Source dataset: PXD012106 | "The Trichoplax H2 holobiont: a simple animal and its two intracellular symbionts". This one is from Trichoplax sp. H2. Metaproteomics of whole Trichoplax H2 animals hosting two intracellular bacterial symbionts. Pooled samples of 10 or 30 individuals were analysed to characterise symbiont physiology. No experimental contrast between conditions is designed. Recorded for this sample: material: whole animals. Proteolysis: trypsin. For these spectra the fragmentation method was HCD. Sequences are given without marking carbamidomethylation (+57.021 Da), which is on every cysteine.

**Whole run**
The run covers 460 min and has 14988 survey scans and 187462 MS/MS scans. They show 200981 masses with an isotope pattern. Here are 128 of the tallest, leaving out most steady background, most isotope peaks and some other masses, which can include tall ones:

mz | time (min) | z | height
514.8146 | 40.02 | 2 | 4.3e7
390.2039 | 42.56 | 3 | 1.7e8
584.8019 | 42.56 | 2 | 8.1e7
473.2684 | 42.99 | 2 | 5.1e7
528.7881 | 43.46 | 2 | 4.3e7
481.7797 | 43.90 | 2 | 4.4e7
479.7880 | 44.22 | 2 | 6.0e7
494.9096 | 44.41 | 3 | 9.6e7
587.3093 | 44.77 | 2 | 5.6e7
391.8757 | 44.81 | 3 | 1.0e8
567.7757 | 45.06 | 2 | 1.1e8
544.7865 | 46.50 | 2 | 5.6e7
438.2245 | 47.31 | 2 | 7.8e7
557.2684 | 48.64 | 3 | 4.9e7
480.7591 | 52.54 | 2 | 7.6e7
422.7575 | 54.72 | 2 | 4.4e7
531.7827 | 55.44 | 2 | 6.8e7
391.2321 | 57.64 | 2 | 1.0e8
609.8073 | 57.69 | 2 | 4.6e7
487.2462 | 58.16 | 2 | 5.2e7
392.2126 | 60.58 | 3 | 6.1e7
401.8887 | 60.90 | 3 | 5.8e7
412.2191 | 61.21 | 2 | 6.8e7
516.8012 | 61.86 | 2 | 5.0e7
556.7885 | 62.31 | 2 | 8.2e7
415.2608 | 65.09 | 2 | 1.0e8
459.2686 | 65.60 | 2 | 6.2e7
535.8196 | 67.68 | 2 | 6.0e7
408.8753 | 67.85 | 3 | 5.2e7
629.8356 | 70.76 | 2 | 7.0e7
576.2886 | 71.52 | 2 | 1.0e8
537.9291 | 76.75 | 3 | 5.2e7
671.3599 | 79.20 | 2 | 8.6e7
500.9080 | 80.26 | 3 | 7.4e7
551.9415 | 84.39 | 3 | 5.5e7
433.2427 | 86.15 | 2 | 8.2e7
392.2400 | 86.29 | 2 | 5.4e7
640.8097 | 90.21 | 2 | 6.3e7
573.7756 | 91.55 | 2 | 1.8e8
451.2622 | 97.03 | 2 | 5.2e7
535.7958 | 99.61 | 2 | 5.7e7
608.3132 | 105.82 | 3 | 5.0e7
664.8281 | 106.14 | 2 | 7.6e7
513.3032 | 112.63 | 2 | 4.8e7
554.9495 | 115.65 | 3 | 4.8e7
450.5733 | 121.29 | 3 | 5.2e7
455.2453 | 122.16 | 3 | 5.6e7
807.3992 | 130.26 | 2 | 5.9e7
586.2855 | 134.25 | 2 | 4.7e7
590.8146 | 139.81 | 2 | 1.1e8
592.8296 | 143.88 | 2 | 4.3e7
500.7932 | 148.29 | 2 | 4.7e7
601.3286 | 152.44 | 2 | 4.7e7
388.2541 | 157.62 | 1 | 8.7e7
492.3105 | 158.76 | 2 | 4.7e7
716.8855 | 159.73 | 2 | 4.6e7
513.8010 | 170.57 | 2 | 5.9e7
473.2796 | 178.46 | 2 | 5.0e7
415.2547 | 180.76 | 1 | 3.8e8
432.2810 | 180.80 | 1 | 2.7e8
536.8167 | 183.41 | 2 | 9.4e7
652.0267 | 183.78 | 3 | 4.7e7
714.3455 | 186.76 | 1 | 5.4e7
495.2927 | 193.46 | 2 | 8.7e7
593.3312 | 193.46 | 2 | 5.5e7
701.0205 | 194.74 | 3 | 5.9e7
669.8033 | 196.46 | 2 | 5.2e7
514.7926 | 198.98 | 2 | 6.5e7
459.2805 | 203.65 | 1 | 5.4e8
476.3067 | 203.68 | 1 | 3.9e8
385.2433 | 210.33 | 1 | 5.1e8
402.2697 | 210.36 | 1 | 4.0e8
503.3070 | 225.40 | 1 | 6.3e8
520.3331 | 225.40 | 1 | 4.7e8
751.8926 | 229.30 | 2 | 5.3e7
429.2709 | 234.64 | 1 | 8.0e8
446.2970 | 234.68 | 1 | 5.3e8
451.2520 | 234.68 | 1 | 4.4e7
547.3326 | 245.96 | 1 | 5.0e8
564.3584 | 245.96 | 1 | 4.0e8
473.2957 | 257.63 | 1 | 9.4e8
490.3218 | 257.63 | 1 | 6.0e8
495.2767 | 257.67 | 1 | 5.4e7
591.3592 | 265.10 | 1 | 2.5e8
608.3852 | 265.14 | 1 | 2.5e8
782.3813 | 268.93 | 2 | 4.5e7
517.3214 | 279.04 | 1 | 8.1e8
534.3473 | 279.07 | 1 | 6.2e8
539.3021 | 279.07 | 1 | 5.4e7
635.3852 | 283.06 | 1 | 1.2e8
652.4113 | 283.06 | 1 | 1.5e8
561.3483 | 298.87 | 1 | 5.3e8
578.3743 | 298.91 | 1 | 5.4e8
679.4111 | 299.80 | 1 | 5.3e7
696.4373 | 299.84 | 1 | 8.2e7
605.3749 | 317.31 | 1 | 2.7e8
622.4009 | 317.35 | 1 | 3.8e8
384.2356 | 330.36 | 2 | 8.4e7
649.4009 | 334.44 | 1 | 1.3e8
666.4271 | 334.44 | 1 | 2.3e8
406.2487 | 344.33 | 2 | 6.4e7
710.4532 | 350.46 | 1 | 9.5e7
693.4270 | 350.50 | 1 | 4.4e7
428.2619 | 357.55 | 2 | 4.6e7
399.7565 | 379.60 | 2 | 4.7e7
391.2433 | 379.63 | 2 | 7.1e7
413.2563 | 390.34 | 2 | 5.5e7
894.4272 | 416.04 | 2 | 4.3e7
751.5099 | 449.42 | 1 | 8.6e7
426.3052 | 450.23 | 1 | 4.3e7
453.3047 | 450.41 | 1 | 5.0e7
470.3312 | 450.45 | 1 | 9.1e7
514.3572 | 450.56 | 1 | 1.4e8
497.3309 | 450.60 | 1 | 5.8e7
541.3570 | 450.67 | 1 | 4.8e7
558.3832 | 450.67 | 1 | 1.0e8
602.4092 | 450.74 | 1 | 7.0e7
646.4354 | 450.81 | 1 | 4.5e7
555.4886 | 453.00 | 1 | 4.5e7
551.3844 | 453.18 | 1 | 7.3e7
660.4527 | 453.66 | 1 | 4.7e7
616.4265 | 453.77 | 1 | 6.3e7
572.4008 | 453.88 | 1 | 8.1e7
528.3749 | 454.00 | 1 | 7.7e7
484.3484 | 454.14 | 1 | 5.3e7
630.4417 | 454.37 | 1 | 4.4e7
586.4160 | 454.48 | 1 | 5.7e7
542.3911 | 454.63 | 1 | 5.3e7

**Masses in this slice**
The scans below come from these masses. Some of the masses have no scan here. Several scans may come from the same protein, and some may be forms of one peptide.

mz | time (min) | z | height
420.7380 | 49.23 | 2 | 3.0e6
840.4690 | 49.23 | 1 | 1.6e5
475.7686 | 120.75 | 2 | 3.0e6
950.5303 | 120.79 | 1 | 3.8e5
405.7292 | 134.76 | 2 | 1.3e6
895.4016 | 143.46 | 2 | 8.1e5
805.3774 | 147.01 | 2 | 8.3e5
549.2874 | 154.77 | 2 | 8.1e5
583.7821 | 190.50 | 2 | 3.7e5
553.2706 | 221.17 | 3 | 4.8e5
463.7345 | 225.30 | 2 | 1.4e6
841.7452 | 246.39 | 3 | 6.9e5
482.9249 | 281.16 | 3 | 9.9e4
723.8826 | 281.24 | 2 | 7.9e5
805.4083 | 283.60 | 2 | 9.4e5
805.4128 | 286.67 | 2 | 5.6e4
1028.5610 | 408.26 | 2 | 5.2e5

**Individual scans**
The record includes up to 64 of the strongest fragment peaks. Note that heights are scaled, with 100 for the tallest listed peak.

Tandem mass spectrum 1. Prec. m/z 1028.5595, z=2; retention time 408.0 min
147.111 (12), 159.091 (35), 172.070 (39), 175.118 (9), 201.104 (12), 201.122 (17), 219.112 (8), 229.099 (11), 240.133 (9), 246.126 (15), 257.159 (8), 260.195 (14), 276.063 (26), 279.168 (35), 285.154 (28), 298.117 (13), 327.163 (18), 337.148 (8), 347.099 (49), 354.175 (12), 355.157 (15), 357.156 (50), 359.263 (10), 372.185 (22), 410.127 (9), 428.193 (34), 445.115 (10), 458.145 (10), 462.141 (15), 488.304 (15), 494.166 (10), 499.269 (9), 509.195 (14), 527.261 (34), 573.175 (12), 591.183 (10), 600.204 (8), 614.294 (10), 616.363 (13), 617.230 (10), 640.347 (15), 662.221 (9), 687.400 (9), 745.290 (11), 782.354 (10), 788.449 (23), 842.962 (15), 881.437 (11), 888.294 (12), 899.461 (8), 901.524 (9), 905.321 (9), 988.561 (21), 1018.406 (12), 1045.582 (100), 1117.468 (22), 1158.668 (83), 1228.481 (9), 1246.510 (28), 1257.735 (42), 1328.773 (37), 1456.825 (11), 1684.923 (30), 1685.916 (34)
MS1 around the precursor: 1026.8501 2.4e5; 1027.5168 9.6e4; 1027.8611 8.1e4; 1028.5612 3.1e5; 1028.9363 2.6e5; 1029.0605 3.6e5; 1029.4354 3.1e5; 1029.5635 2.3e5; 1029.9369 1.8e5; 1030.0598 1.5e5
Call: GNLSPMQAVIGSITAQEVLK
ID confidence: near certain
Marked peaks:
m/z 147.111: y1
m/z 172.070: b2
m/z 201.104: PM-28 internal
m/z 201.122: LS internal
m/z 229.099: PM internal
m/z 257.159: a3
m/z 260.195: y2
m/z 285.154: b3
m/z 354.175: b4-18
m/z 355.157: b4-17
m/z 357.156: PMQ internal
m/z 359.263: y3
m/z 372.185: b4
m/z 428.193: PMQA internal
m/z 488.304: y4
m/z 527.261: PMQAV internal
m/z 616.363: y5
m/z 640.347: PMQAVI internal
m/z 687.400: y6
m/z 788.449: y7
m/z 842.962: y16(2+)
m/z 901.524: y8
m/z 988.561: y9
m/z 1045.582: y10
m/z 1158.668: y11
m/z 1257.735: y12
m/z 1328.773: y13
m/z 1456.825: y14
m/z 1684.923: y16
m/z 1685.916: y16 isotope
Probable co-eluting peptide: QGGDCVQCLVEWCDAFL/2 at m/z 1028.93, with y2 279.168, b6 617.230, b7 745.290, b8 905.321, b9 1018.406, b10 1117.468, b11 1246.510

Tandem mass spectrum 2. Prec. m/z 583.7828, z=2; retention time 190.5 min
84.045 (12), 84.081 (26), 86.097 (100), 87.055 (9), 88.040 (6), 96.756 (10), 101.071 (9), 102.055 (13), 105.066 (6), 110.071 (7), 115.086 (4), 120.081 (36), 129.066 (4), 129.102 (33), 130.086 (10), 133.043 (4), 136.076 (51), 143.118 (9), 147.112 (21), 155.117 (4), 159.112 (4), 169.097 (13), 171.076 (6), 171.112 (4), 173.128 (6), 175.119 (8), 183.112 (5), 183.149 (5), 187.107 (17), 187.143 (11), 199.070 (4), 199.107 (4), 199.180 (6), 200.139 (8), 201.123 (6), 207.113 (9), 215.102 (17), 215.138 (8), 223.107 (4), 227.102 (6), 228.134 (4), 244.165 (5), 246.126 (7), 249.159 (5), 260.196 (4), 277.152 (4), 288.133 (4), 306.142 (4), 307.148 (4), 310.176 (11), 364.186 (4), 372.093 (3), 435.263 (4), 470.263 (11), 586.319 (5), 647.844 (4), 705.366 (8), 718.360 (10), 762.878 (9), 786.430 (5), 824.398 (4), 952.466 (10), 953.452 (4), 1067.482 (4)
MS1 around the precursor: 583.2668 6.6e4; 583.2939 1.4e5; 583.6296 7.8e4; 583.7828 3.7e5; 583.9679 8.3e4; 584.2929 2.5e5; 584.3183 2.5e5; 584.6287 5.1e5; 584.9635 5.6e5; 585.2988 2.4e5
Call: VDSFDDDLLK
ID confidence: near certain
Marked peaks:
m/z 84.081: Imm-K-17
m/z 86.097: Imm-L/I
m/z 88.040: Imm-D
m/z 120.081: Imm-F
m/z 129.102: y1-18
m/z 130.086: y1-17
m/z 147.112: y1
m/z 187.107: a2
m/z 215.102: b2
m/z 260.196: y2
m/z 718.360: y6
m/z 952.466: y8
m/z 1067.482: y9

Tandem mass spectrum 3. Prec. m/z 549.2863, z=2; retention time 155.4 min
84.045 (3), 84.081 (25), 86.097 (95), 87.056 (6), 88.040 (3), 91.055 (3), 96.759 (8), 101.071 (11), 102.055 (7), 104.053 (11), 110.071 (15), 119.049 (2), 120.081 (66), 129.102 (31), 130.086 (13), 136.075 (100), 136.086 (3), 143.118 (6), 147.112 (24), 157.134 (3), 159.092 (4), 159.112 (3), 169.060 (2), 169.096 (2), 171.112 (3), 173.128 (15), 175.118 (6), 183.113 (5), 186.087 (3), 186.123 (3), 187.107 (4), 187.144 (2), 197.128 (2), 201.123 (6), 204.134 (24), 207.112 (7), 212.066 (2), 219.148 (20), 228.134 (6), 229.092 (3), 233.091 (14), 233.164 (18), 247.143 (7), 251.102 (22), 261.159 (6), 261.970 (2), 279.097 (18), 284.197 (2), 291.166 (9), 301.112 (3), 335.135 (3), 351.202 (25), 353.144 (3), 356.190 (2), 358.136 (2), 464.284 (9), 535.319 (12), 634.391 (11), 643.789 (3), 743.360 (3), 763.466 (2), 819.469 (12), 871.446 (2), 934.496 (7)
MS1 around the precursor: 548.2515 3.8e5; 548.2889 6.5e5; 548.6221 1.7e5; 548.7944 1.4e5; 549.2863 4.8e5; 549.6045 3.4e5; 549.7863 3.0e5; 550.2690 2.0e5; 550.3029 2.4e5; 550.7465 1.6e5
Call: YDGQVAIFGK
ID confidence: near certain
Marked peaks:
m/z 84.045: Imm-Q-17
m/z 84.081: Imm-K-17
m/z 86.097: Imm-L/I
m/z 88.040: Imm-D
m/z 101.071: Imm-Q
m/z 120.081: Imm-F
m/z 129.102: y1-18
m/z 130.086: y1-17
m/z 136.075: Imm-Y
m/z 143.118: VA-28 internal
m/z 147.112: y1
m/z 171.112: VA internal
m/z 186.087: GQ internal
m/z 186.123: y2-18
m/z 187.107: y2-17
m/z 204.134: y2
m/z 228.134: QV internal
m/z 233.164: IF-28 internal
m/z 251.102: a2
m/z 261.159: IF internal
m/z 279.097: b2
m/z 284.197: VAI internal
m/z 301.112: DGQ internal
m/z 351.202: y3
m/z 356.190: GQVA internal
m/z 464.284: y4
m/z 535.319: y5
m/z 634.391: y6
m/z 819.469: y8
m/z 934.496: y9

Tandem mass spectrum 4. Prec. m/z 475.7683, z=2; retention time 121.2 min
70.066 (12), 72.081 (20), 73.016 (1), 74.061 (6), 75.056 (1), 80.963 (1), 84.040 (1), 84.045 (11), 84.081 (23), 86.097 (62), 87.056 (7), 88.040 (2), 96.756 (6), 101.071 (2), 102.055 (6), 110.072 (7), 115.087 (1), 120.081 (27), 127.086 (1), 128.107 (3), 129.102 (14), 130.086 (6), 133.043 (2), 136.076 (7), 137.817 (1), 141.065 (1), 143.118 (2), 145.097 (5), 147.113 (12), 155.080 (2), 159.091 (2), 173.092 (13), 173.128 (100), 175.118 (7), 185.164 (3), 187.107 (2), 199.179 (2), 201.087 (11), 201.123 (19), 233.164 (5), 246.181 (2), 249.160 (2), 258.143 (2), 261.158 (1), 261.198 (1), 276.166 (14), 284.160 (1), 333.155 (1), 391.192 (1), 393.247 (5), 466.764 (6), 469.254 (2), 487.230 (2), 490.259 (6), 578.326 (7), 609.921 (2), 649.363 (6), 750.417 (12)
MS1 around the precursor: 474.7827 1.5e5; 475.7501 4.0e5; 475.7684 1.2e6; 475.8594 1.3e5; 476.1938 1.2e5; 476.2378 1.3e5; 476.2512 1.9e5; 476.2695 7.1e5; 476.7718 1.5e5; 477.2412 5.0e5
Call: SLTAANFVK
ID confidence: near certain
Marked peaks:
m/z 72.081: Imm-V
m/z 74.061: Imm-T
m/z 84.081: Imm-K-17
m/z 86.097: Imm-L/I
m/z 87.056: Imm-N
m/z 120.081: Imm-F
m/z 129.102: y1-18
m/z 130.086: y1-17
m/z 145.097: TA-28 internal
m/z 147.113: y1
m/z 155.080: TA-18 internal
m/z 173.092: TA internal
m/z 173.128: a2
m/z 201.123: b2
m/z 246.181: y2
m/z 284.160: b3-18
m/z 333.155: ANF internal
m/z 393.247: y3
m/z 466.764: prec-18(2+)
m/z 490.259: y4-17
m/z 578.326: y5
m/z 649.363: y6
m/z 750.417: y7

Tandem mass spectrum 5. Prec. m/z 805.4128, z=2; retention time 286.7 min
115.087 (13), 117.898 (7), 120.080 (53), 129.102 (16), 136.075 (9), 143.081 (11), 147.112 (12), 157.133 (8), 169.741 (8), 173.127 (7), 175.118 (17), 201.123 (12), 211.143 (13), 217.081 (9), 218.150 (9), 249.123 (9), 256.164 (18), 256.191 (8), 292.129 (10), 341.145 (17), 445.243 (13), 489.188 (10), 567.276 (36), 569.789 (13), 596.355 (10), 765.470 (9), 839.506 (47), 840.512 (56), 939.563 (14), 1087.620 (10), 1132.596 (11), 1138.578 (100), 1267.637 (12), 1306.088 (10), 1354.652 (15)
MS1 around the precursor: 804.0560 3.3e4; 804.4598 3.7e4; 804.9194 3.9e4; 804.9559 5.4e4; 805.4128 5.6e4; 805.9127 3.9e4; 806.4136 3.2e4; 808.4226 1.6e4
Call: AALSEPDFLVSDFAK
ID confidence: near certain
Marked peaks:
m/z 115.087: a2
m/z 120.080: Imm-F
m/z 129.102: y1-18
m/z 143.081: b2
m/z 147.112: y1
m/z 201.123: y2-17
m/z 217.081: SE internal
m/z 218.150: y2
m/z 256.164: b3
m/z 567.276: y5
m/z 569.789: y10(2+)
m/z 1138.578: y10
m/z 1354.652: y12

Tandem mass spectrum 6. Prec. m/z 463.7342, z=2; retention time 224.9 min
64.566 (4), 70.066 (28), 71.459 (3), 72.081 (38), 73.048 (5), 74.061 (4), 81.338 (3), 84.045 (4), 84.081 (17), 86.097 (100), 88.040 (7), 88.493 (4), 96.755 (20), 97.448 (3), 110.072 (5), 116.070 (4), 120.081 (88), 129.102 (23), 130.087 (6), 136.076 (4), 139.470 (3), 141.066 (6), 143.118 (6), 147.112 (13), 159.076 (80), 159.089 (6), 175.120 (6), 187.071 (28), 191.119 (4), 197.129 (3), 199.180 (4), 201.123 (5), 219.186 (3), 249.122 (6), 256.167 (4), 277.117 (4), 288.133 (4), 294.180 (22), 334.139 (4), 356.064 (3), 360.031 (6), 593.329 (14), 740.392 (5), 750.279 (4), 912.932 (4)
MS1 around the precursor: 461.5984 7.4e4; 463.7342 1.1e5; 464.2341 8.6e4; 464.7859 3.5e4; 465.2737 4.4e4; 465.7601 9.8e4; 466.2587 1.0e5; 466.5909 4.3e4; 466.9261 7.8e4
Call: DAFEGLFK
ID confidence: near certain
Marked peaks:
m/z 84.045: Imm-E-18
m/z 84.081: Imm-K-17
m/z 86.097: Imm-L/I
m/z 88.040: a1
m/z 120.081: Imm-F
m/z 129.102: y1-18
m/z 130.087: y1-17
m/z 147.112: y1
m/z 159.076: a2
m/z 187.071: b2
m/z 249.122: FE-28 internal
m/z 277.117: FE internal
m/z 294.180: y2
m/z 334.139: b3
m/z 593.329: y5
m/z 740.392: y6

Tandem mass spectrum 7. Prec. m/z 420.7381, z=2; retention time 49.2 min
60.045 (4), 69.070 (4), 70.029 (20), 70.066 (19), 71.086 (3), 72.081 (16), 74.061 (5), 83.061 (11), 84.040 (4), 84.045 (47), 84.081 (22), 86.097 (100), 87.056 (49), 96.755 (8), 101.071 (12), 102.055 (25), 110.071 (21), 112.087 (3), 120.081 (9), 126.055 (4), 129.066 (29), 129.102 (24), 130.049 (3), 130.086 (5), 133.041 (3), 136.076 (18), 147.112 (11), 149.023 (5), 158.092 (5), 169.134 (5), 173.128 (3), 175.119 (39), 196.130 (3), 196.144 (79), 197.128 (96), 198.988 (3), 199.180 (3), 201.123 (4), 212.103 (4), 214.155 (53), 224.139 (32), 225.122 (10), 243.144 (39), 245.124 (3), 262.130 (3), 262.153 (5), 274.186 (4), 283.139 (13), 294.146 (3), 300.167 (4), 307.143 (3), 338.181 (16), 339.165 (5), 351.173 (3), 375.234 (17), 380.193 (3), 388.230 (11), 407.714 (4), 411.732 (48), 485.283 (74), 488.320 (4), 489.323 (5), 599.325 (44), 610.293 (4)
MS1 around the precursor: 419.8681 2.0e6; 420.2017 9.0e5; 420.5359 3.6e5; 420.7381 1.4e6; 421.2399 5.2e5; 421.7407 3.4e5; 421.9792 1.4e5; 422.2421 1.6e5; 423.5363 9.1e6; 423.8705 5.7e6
Call: QINPNVR
ID confidence: near certain
Marked peaks:
m/z 70.066: Imm-P
m/z 72.081: Imm-V
m/z 84.045: Imm-Q-17
m/z 86.097: Imm-L/I
m/z 87.056: Imm-N
m/z 101.071: a1
m/z 112.087: Imm-R-17
m/z 158.092: y1-17
m/z 175.119: y1
m/z 212.103: NP internal
m/z 214.155: a2
m/z 224.139: b2-18
m/z 225.122: b2-17
m/z 243.144: y4(2+)
m/z 274.186: y2
m/z 300.167: y5(2+)
m/z 338.181: b3-18
m/z 339.165: b3-17
m/z 388.230: y3
m/z 411.732: prec-18(2+)
m/z 485.283: y4
m/z 599.325: y5

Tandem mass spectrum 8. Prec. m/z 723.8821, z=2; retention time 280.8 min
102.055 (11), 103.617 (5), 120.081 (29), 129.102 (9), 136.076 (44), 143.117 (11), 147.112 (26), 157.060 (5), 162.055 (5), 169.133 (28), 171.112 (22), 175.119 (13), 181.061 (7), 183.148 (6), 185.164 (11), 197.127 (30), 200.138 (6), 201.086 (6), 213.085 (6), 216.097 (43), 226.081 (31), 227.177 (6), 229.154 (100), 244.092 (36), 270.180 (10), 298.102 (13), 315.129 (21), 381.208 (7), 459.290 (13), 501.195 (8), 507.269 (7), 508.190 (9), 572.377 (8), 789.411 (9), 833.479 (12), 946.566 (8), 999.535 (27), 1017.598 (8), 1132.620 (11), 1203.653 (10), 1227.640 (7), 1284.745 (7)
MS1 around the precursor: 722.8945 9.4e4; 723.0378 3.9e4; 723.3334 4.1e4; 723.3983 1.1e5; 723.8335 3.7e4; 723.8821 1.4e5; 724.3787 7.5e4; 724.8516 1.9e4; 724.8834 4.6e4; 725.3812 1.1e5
Call: NEADALNFLNVVK
ID confidence: near certain
Marked peaks:
m/z 102.055: Imm-E
m/z 120.081: Imm-F
m/z 129.102: y1-18
m/z 147.112: y1
m/z 201.086: EA internal
m/z 216.097: a2
m/z 226.081: b2-18
m/z 229.154: y2-17
m/z 244.092: b2
m/z 298.102: b3-17
m/z 315.129: b3
m/z 459.290: y4
m/z 501.195: b5
m/z 572.377: y5
m/z 833.479: y7
m/z 946.566: y8
m/z 1017.598: y9
m/z 1132.620: y10
m/z 1203.653: y11

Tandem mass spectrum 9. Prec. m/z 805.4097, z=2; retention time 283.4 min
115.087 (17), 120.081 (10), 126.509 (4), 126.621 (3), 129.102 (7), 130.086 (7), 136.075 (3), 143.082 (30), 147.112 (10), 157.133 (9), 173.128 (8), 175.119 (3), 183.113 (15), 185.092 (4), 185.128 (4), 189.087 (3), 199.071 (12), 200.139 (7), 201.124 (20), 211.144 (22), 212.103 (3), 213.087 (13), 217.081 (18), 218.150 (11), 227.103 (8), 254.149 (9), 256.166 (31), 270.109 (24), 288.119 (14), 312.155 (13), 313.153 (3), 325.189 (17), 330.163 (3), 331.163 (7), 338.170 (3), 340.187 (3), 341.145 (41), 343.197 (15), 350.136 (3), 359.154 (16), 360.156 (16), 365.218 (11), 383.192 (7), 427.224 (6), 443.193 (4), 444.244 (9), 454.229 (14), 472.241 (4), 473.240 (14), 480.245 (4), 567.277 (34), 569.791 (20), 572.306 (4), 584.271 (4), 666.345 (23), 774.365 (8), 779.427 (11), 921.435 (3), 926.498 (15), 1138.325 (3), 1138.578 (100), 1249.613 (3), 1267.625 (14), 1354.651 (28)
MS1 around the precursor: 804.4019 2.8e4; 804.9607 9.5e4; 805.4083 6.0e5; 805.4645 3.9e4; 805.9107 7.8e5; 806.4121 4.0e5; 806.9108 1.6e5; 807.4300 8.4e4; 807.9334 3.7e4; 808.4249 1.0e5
Same precursor as scan 5, but 3 min earlier. Shared peaks include scan 5's b2, b3, y1, y2, y5, y10, y10(2+) and y12.
Call: AALSEPDFLVSDFAK
ID confidence: near certain
Marked peaks:
m/z 115.087: a2
m/z 120.081: Imm-F
m/z 129.102: y1-18
m/z 130.086: y1-17
m/z 143.082: b2
m/z 147.112: y1
m/z 157.133: AL-28 internal
m/z 185.092: PD-28 internal
m/z 185.128: AL internal
m/z 189.087: SE-28 internal
m/z 199.071: SE-18 internal
m/z 200.139: y2-18
m/z 201.124: y2-17
m/z 213.087: PD internal
m/z 217.081: SE internal
m/z 218.150: y2
m/z 227.103: EP internal
m/z 256.166: b3
m/z 312.155: LSE-18 internal
m/z 325.189: b4-18
m/z 330.163: LSE internal
m/z 343.197: b4
m/z 350.136: SDF internal
m/z 360.156: PDF internal
m/z 365.218: y3
m/z 444.244: a5
m/z 454.229: b5-18
m/z 472.241: b5
m/z 473.240: PDFL internal
m/z 480.245: y4
m/z 567.277: y5
m/z 569.791: y10(2+)
m/z 572.306: PDFLV internal
m/z 666.345: y6
m/z 779.427: y7
m/z 926.498: y8
m/z 1138.578: y10
m/z 1249.613: y11-18
m/z 1267.625: y11
m/z 1354.651: y12

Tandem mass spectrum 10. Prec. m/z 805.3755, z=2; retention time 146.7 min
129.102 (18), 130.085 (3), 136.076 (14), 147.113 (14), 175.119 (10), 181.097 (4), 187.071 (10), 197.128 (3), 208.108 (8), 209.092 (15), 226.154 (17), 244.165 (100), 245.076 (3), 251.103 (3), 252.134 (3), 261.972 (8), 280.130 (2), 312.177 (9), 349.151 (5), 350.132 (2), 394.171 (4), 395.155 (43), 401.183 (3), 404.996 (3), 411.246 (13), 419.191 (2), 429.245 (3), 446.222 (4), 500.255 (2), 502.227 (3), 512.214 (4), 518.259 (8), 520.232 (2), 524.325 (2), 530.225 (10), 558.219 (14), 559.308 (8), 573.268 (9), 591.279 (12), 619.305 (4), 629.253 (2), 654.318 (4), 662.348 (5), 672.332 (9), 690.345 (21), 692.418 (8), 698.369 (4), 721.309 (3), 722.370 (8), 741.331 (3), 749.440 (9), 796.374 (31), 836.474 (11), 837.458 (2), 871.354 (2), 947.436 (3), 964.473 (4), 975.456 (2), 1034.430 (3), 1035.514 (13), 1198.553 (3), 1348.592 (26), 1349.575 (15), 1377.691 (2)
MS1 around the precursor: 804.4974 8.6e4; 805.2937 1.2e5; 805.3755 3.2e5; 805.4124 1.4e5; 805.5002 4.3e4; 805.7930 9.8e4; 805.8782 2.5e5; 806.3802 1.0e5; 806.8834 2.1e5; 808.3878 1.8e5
Call: QPADYANQYLSDPK
ID confidence: near certain
Marked peaks:
m/z 129.102: y1-18
m/z 130.085: y1-17
m/z 136.076: Imm-Y
m/z 147.113: y1
m/z 187.071: AD internal
m/z 208.108: b2-18
m/z 209.092: b2-17
m/z 226.154: y2-18
m/z 244.165: y2
m/z 280.130: b3-17
m/z 349.151: YAN internal
m/z 350.132: ADY internal
m/z 394.171: b4-18
m/z 395.155: b4-17
m/z 446.222: y4
m/z 518.259: y9(2+)
m/z 558.219: b5-17
m/z 559.308: y5
m/z 591.279: y10-17(2+)
m/z 629.253: b6-17
m/z 722.370: y6
m/z 796.374: prec-18(2+)
m/z 871.354: b8-17
m/z 964.473: y8
m/z 1034.430: b9-17
m/z 1035.514: y9
m/z 1348.592: b12-18
m/z 1349.575: b12-17

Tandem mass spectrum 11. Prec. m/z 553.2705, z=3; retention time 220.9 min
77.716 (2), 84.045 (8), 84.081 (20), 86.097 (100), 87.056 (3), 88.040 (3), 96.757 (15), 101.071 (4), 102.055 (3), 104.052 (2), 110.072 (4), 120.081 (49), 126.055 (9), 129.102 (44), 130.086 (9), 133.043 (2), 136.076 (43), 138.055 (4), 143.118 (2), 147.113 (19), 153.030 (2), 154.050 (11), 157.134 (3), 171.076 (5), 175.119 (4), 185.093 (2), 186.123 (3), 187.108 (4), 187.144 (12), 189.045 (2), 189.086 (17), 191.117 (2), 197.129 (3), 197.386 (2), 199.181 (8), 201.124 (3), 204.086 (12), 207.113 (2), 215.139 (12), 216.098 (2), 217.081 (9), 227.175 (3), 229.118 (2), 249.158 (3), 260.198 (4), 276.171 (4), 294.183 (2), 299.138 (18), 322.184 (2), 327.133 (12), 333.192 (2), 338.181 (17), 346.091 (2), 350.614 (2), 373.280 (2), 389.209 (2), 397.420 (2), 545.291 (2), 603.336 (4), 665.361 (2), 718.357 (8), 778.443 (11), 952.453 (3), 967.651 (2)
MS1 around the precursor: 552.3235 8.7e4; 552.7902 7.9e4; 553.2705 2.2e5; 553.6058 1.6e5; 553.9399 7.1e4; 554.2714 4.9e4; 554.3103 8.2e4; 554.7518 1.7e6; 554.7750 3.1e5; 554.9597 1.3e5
Relative to scan 2, the neutral mass is about 491.24 Da heavier. Recurring here: scan 2's y1, y2, y6 and y8.
Call: SEFKVDSFDDDLLK
ID confidence: near certain
Marked peaks:
m/z 84.045: Imm-E-18
m/z 84.081: Imm-K-17
m/z 86.097: Imm-L/I
m/z 88.040: Imm-D
m/z 102.055: Imm-E
m/z 120.081: Imm-F
m/z 129.102: y1-18
m/z 130.086: y1-17
m/z 147.113: y1
m/z 187.144: y3(2+)
m/z 189.086: a2
m/z 199.181: LL-28 internal
m/z 201.124: DL-28 internal
m/z 217.081: b2
m/z 227.175: LL internal
m/z 229.118: DL internal
m/z 260.198: y2
m/z 276.171: FK internal
m/z 346.091: DDD internal
m/z 373.280: y3
m/z 603.336: y5
m/z 718.357: y6
m/z 952.453: y8

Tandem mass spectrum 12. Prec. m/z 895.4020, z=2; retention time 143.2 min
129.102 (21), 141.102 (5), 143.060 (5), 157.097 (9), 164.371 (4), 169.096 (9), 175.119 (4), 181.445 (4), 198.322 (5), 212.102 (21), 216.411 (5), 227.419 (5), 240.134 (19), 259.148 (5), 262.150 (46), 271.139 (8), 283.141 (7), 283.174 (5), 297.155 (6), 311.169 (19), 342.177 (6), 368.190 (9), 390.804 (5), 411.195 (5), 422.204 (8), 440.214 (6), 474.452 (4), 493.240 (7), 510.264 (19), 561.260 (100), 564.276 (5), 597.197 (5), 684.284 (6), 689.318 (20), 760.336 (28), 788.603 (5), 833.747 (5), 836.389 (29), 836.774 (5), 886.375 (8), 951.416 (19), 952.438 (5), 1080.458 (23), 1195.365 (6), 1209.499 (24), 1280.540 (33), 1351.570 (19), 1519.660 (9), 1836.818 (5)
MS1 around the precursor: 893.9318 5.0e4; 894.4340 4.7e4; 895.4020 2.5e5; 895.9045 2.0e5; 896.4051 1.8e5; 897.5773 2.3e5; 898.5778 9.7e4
Call: GVNPAAAEEDFQPSDSR
ID confidence: near certain
Marked peaks:
m/z 129.102: a2
m/z 141.102: PA-28 internal
m/z 157.097: b2
m/z 169.096: PA internal
m/z 175.119: y1
m/z 212.102: NP internal
m/z 240.134: PAA internal
m/z 262.150: y2
m/z 271.139: b3
m/z 283.141: NPA internal
m/z 311.169: VNP internal
m/z 368.190: b4
m/z 422.204: b5-17
m/z 440.214: PAAAE internal
m/z 493.240: b6-17
m/z 510.264: b6
m/z 561.260: y5
m/z 564.276: b7-17
m/z 689.318: y6
m/z 760.336: y14(2+)
m/z 836.389: y7
m/z 951.416: y8
m/z 1080.458: y9
m/z 1209.499: y10
m/z 1280.540: y11
m/z 1351.570: y12
m/z 1519.660: y14

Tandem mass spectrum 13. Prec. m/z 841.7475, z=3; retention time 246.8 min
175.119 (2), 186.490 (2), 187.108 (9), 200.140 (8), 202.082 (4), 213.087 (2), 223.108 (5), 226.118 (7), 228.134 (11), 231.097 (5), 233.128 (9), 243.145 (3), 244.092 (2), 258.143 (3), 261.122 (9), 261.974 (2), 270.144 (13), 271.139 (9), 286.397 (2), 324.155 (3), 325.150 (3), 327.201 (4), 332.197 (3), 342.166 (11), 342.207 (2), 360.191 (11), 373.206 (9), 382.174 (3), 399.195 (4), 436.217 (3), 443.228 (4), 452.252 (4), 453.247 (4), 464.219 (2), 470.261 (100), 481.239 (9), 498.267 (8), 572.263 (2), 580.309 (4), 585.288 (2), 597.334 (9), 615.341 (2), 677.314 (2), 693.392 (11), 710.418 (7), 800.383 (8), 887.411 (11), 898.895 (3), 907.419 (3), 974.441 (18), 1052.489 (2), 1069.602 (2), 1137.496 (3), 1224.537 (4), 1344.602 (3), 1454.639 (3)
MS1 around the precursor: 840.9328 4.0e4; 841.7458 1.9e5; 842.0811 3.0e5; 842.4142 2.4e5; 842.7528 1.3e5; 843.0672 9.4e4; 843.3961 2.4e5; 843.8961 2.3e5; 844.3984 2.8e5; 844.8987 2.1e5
Call: GNVQVVLPYVTESYSSSQDPPEK
ID confidence: near certain
Marked peaks:
m/z 187.108: y3(2+)
m/z 200.140: VQ-28 internal
m/z 213.087: DP internal
m/z 228.134: VQ internal
m/z 231.097: TE internal
m/z 233.128: PY-28 internal
m/z 243.145: a3
m/z 244.092: QD internal
m/z 258.143: y2-18
m/z 261.122: PY internal
m/z 271.139: b3
m/z 324.155: PPE internal
m/z 327.201: VQV internal
m/z 360.191: PYV internal
m/z 373.206: y3
m/z 382.174: b4-17
m/z 399.195: b4
m/z 452.252: y4-18
m/z 470.261: y4
m/z 481.239: b5-17
m/z 498.267: b5
m/z 580.309: b6-17
m/z 585.288: y5
m/z 597.334: b6
m/z 677.314: PYVTES internal
m/z 693.392: b7-17
m/z 710.418: b7
m/z 800.383: y7
m/z 887.411: y8
m/z 898.895: y16-17(2+)
m/z 974.441: y9
m/z 1069.602: b10
m/z 1137.496: y10
m/z 1224.537: y11
m/z 1454.639: y13

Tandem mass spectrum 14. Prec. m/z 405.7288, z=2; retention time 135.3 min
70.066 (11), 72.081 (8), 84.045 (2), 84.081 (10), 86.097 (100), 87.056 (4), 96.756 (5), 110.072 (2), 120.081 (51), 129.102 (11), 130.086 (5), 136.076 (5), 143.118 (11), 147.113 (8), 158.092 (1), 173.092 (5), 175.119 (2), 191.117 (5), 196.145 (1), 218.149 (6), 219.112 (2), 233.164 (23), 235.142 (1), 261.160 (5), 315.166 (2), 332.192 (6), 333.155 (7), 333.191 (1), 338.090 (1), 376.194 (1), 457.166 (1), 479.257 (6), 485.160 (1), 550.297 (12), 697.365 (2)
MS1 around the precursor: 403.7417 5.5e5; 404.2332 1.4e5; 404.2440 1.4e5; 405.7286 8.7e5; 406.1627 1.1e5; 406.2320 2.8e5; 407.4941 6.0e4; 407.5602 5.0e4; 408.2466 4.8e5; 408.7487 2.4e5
Call: LFAFNAK
ID confidence: near certain
Marked peaks:
m/z 84.081: Imm-K-17
m/z 86.097: Imm-L/I
m/z 87.056: Imm-N
m/z 120.081: Imm-F
m/z 129.102: y1-18
m/z 130.086: y1-17
m/z 147.113: y1
m/z 191.117: FA-28 internal
m/z 218.149: y2
m/z 219.112: FA internal
m/z 233.164: a2
m/z 261.160: b2
m/z 315.166: y3-17
m/z 332.192: b3
m/z 333.155: AFN internal
m/z 479.257: b4
m/z 550.297: y5
m/z 697.365: y6

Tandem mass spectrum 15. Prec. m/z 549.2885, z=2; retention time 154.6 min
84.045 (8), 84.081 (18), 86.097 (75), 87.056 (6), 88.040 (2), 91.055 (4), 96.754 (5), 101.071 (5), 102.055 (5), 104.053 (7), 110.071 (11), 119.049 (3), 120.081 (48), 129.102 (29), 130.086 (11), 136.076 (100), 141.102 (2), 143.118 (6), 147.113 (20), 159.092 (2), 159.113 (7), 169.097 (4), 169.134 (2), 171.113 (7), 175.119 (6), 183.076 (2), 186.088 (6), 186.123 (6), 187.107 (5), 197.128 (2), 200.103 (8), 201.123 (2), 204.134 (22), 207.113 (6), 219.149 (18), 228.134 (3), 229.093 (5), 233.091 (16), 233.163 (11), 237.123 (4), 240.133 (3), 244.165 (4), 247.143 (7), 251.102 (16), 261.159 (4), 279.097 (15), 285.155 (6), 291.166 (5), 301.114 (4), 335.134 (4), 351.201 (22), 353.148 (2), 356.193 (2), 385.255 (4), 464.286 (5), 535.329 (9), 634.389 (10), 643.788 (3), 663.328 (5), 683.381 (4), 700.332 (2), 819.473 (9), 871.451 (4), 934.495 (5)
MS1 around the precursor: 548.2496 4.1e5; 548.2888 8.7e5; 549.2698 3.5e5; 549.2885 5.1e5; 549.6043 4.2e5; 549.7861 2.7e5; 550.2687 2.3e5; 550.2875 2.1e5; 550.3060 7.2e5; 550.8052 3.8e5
Same precursor as scan 3. The peaks in common include that scan's y1, y2, y3, y4, y5, y6, y8 and y9.
Call: YDGQVAIFGK
ID confidence: very likely
Marked peaks:
m/z 84.045: Imm-Q-17
m/z 84.081: Imm-K-17
m/z 86.097: Imm-L/I
m/z 88.040: Imm-D
m/z 101.071: Imm-Q
m/z 120.081: Imm-F
m/z 129.102: y1-18
m/z 130.086: y1-17
m/z 136.076: Imm-Y
m/z 143.118: VA-28 internal
m/z 147.113: y1
m/z 171.113: VA internal
m/z 186.088: GQ internal
m/z 186.123: y2-18
m/z 187.107: y2-17
m/z 204.134: y2
m/z 228.134: QV internal
m/z 233.163: IF-28 internal
m/z 251.102: a2
m/z 261.159: IF internal
m/z 279.097: b2
m/z 285.155: GQV internal
m/z 301.114: DGQ internal
m/z 351.201: y3
m/z 356.193: GQVA internal
m/z 464.286: y4
m/z 535.329: y5
m/z 634.389: y6
m/z 819.473: y8
m/z 934.495: y9

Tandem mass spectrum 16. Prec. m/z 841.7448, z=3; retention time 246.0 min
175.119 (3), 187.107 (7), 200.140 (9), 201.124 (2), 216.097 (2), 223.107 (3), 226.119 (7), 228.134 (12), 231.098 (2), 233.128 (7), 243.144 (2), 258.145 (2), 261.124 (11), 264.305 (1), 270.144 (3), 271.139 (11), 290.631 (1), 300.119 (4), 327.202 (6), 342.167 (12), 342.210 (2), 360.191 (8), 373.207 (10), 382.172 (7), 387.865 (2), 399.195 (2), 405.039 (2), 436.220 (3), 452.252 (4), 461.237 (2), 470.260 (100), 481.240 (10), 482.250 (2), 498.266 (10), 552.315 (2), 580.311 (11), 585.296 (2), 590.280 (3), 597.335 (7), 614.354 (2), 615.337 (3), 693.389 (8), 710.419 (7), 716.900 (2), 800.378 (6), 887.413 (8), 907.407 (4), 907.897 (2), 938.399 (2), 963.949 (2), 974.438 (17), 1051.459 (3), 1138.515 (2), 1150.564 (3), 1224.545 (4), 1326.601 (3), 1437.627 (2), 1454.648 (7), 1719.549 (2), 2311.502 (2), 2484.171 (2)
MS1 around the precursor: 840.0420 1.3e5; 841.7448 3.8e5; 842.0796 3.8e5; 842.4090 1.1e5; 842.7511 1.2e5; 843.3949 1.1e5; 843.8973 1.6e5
Same precursor as scan 13. The peaks in common include scan 13's b7, y3, y3(2+), y4, y7, y8, y9 and y11.
Call: GNVQVVLPYVTESYSSSQDPPEK
ID confidence: near certain
Marked peaks:
m/z 187.107: y3(2+)
m/z 200.140: VQ-28 internal
m/z 201.124: VT internal
m/z 216.097: SQ internal
m/z 228.134: VQ internal
m/z 231.098: TE internal
m/z 233.128: PY-28 internal
m/z 243.144: a3
m/z 258.145: y2-18
m/z 261.124: PY internal
m/z 271.139: b3
m/z 327.202: VQV internal
m/z 360.191: PYV internal
m/z 373.207: y3
m/z 382.172: b4-17
m/z 399.195: b4
m/z 452.252: y4-18
m/z 461.237: PYVT internal
m/z 470.260: y4
m/z 481.240: b5-17
m/z 498.266: b5
m/z 580.311: b6-17
m/z 590.280: PYVTE internal
m/z 597.335: b6
m/z 693.389: b7-17
m/z 710.419: b7
m/z 800.378: y7
m/z 887.413: y8
m/z 907.407: y16(2+)
m/z 963.949: y17(2+)
m/z 974.438: y9
m/z 1224.545: y11

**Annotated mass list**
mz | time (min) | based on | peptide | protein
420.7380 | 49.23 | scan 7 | QINPNVR | E1 ubiquitin-activating enzyme (B3RWM5)
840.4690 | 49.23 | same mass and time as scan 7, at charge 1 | QINPNVR | E1 ubiquitin-activating enzyme (B3RWM5)
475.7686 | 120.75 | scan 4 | SLTAANFVK | E1 ubiquitin-activating enzyme (B3RWM5)
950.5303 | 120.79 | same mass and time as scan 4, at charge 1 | SLTAANFVK | E1 ubiquitin-activating enzyme (B3RWM5)
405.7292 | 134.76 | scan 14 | LFAFNAK | E1 ubiquitin-activating enzyme (B3RWM5)
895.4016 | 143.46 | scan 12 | GVNPAAAEEDFQPSDSR | E1 ubiquitin-activating enzyme (B3RWM5)
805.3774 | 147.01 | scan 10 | QPADYANQYLSDPK | E1 ubiquitin-activating enzyme (B3RWM5)
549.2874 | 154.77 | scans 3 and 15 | YDGQVAIFGK | E1 ubiquitin-activating enzyme (B3RWM5)
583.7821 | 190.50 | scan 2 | VDSFDDDLLK | E1 ubiquitin-activating enzyme (B3RWM5)
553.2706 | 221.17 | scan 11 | SEFKVDSFDDDLLK | E1 ubiquitin-activating enzyme (B3RWM5)
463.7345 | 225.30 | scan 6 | DAFEGLFK | E1 ubiquitin-activating enzyme (B3RWM5)
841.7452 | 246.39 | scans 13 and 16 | GNVQVVLPYVTESYSSSQDPPEK | E1 ubiquitin-activating enzyme (B3RWM5)
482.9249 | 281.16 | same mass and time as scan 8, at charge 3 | NEADALNFLNVVK | E1 ubiquitin-activating enzyme (B3RWM5)
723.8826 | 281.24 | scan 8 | NEADALNFLNVVK | E1 ubiquitin-activating enzyme (B3RWM5)
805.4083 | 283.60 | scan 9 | AALSEPDFLVSDFAK | E1 ubiquitin-activating enzyme (B3RWM5)
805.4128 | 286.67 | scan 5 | AALSEPDFLVSDFAK | E1 ubiquitin-activating enzyme (B3RWM5)
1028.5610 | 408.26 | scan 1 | GNLSPMQAVIGSITAQEVLK | E1 ubiquitin-activating enzyme (B3RWM5)

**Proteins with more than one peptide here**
- Scans 1, 2, 3, 4, 5, 6, 7, 8, 9, 10, 11, 12, 13, 14, 15 and 16: 13 peptides of E1 ubiquitin-activating enzyme (TRIADDRAFT_25768, B3RWM5, Trichoplax adhaerens). These scans cover residues 267-281, 310-322, 328-368, 391-417, 486-501, 562-584 and 607-628 of its 1016 residues.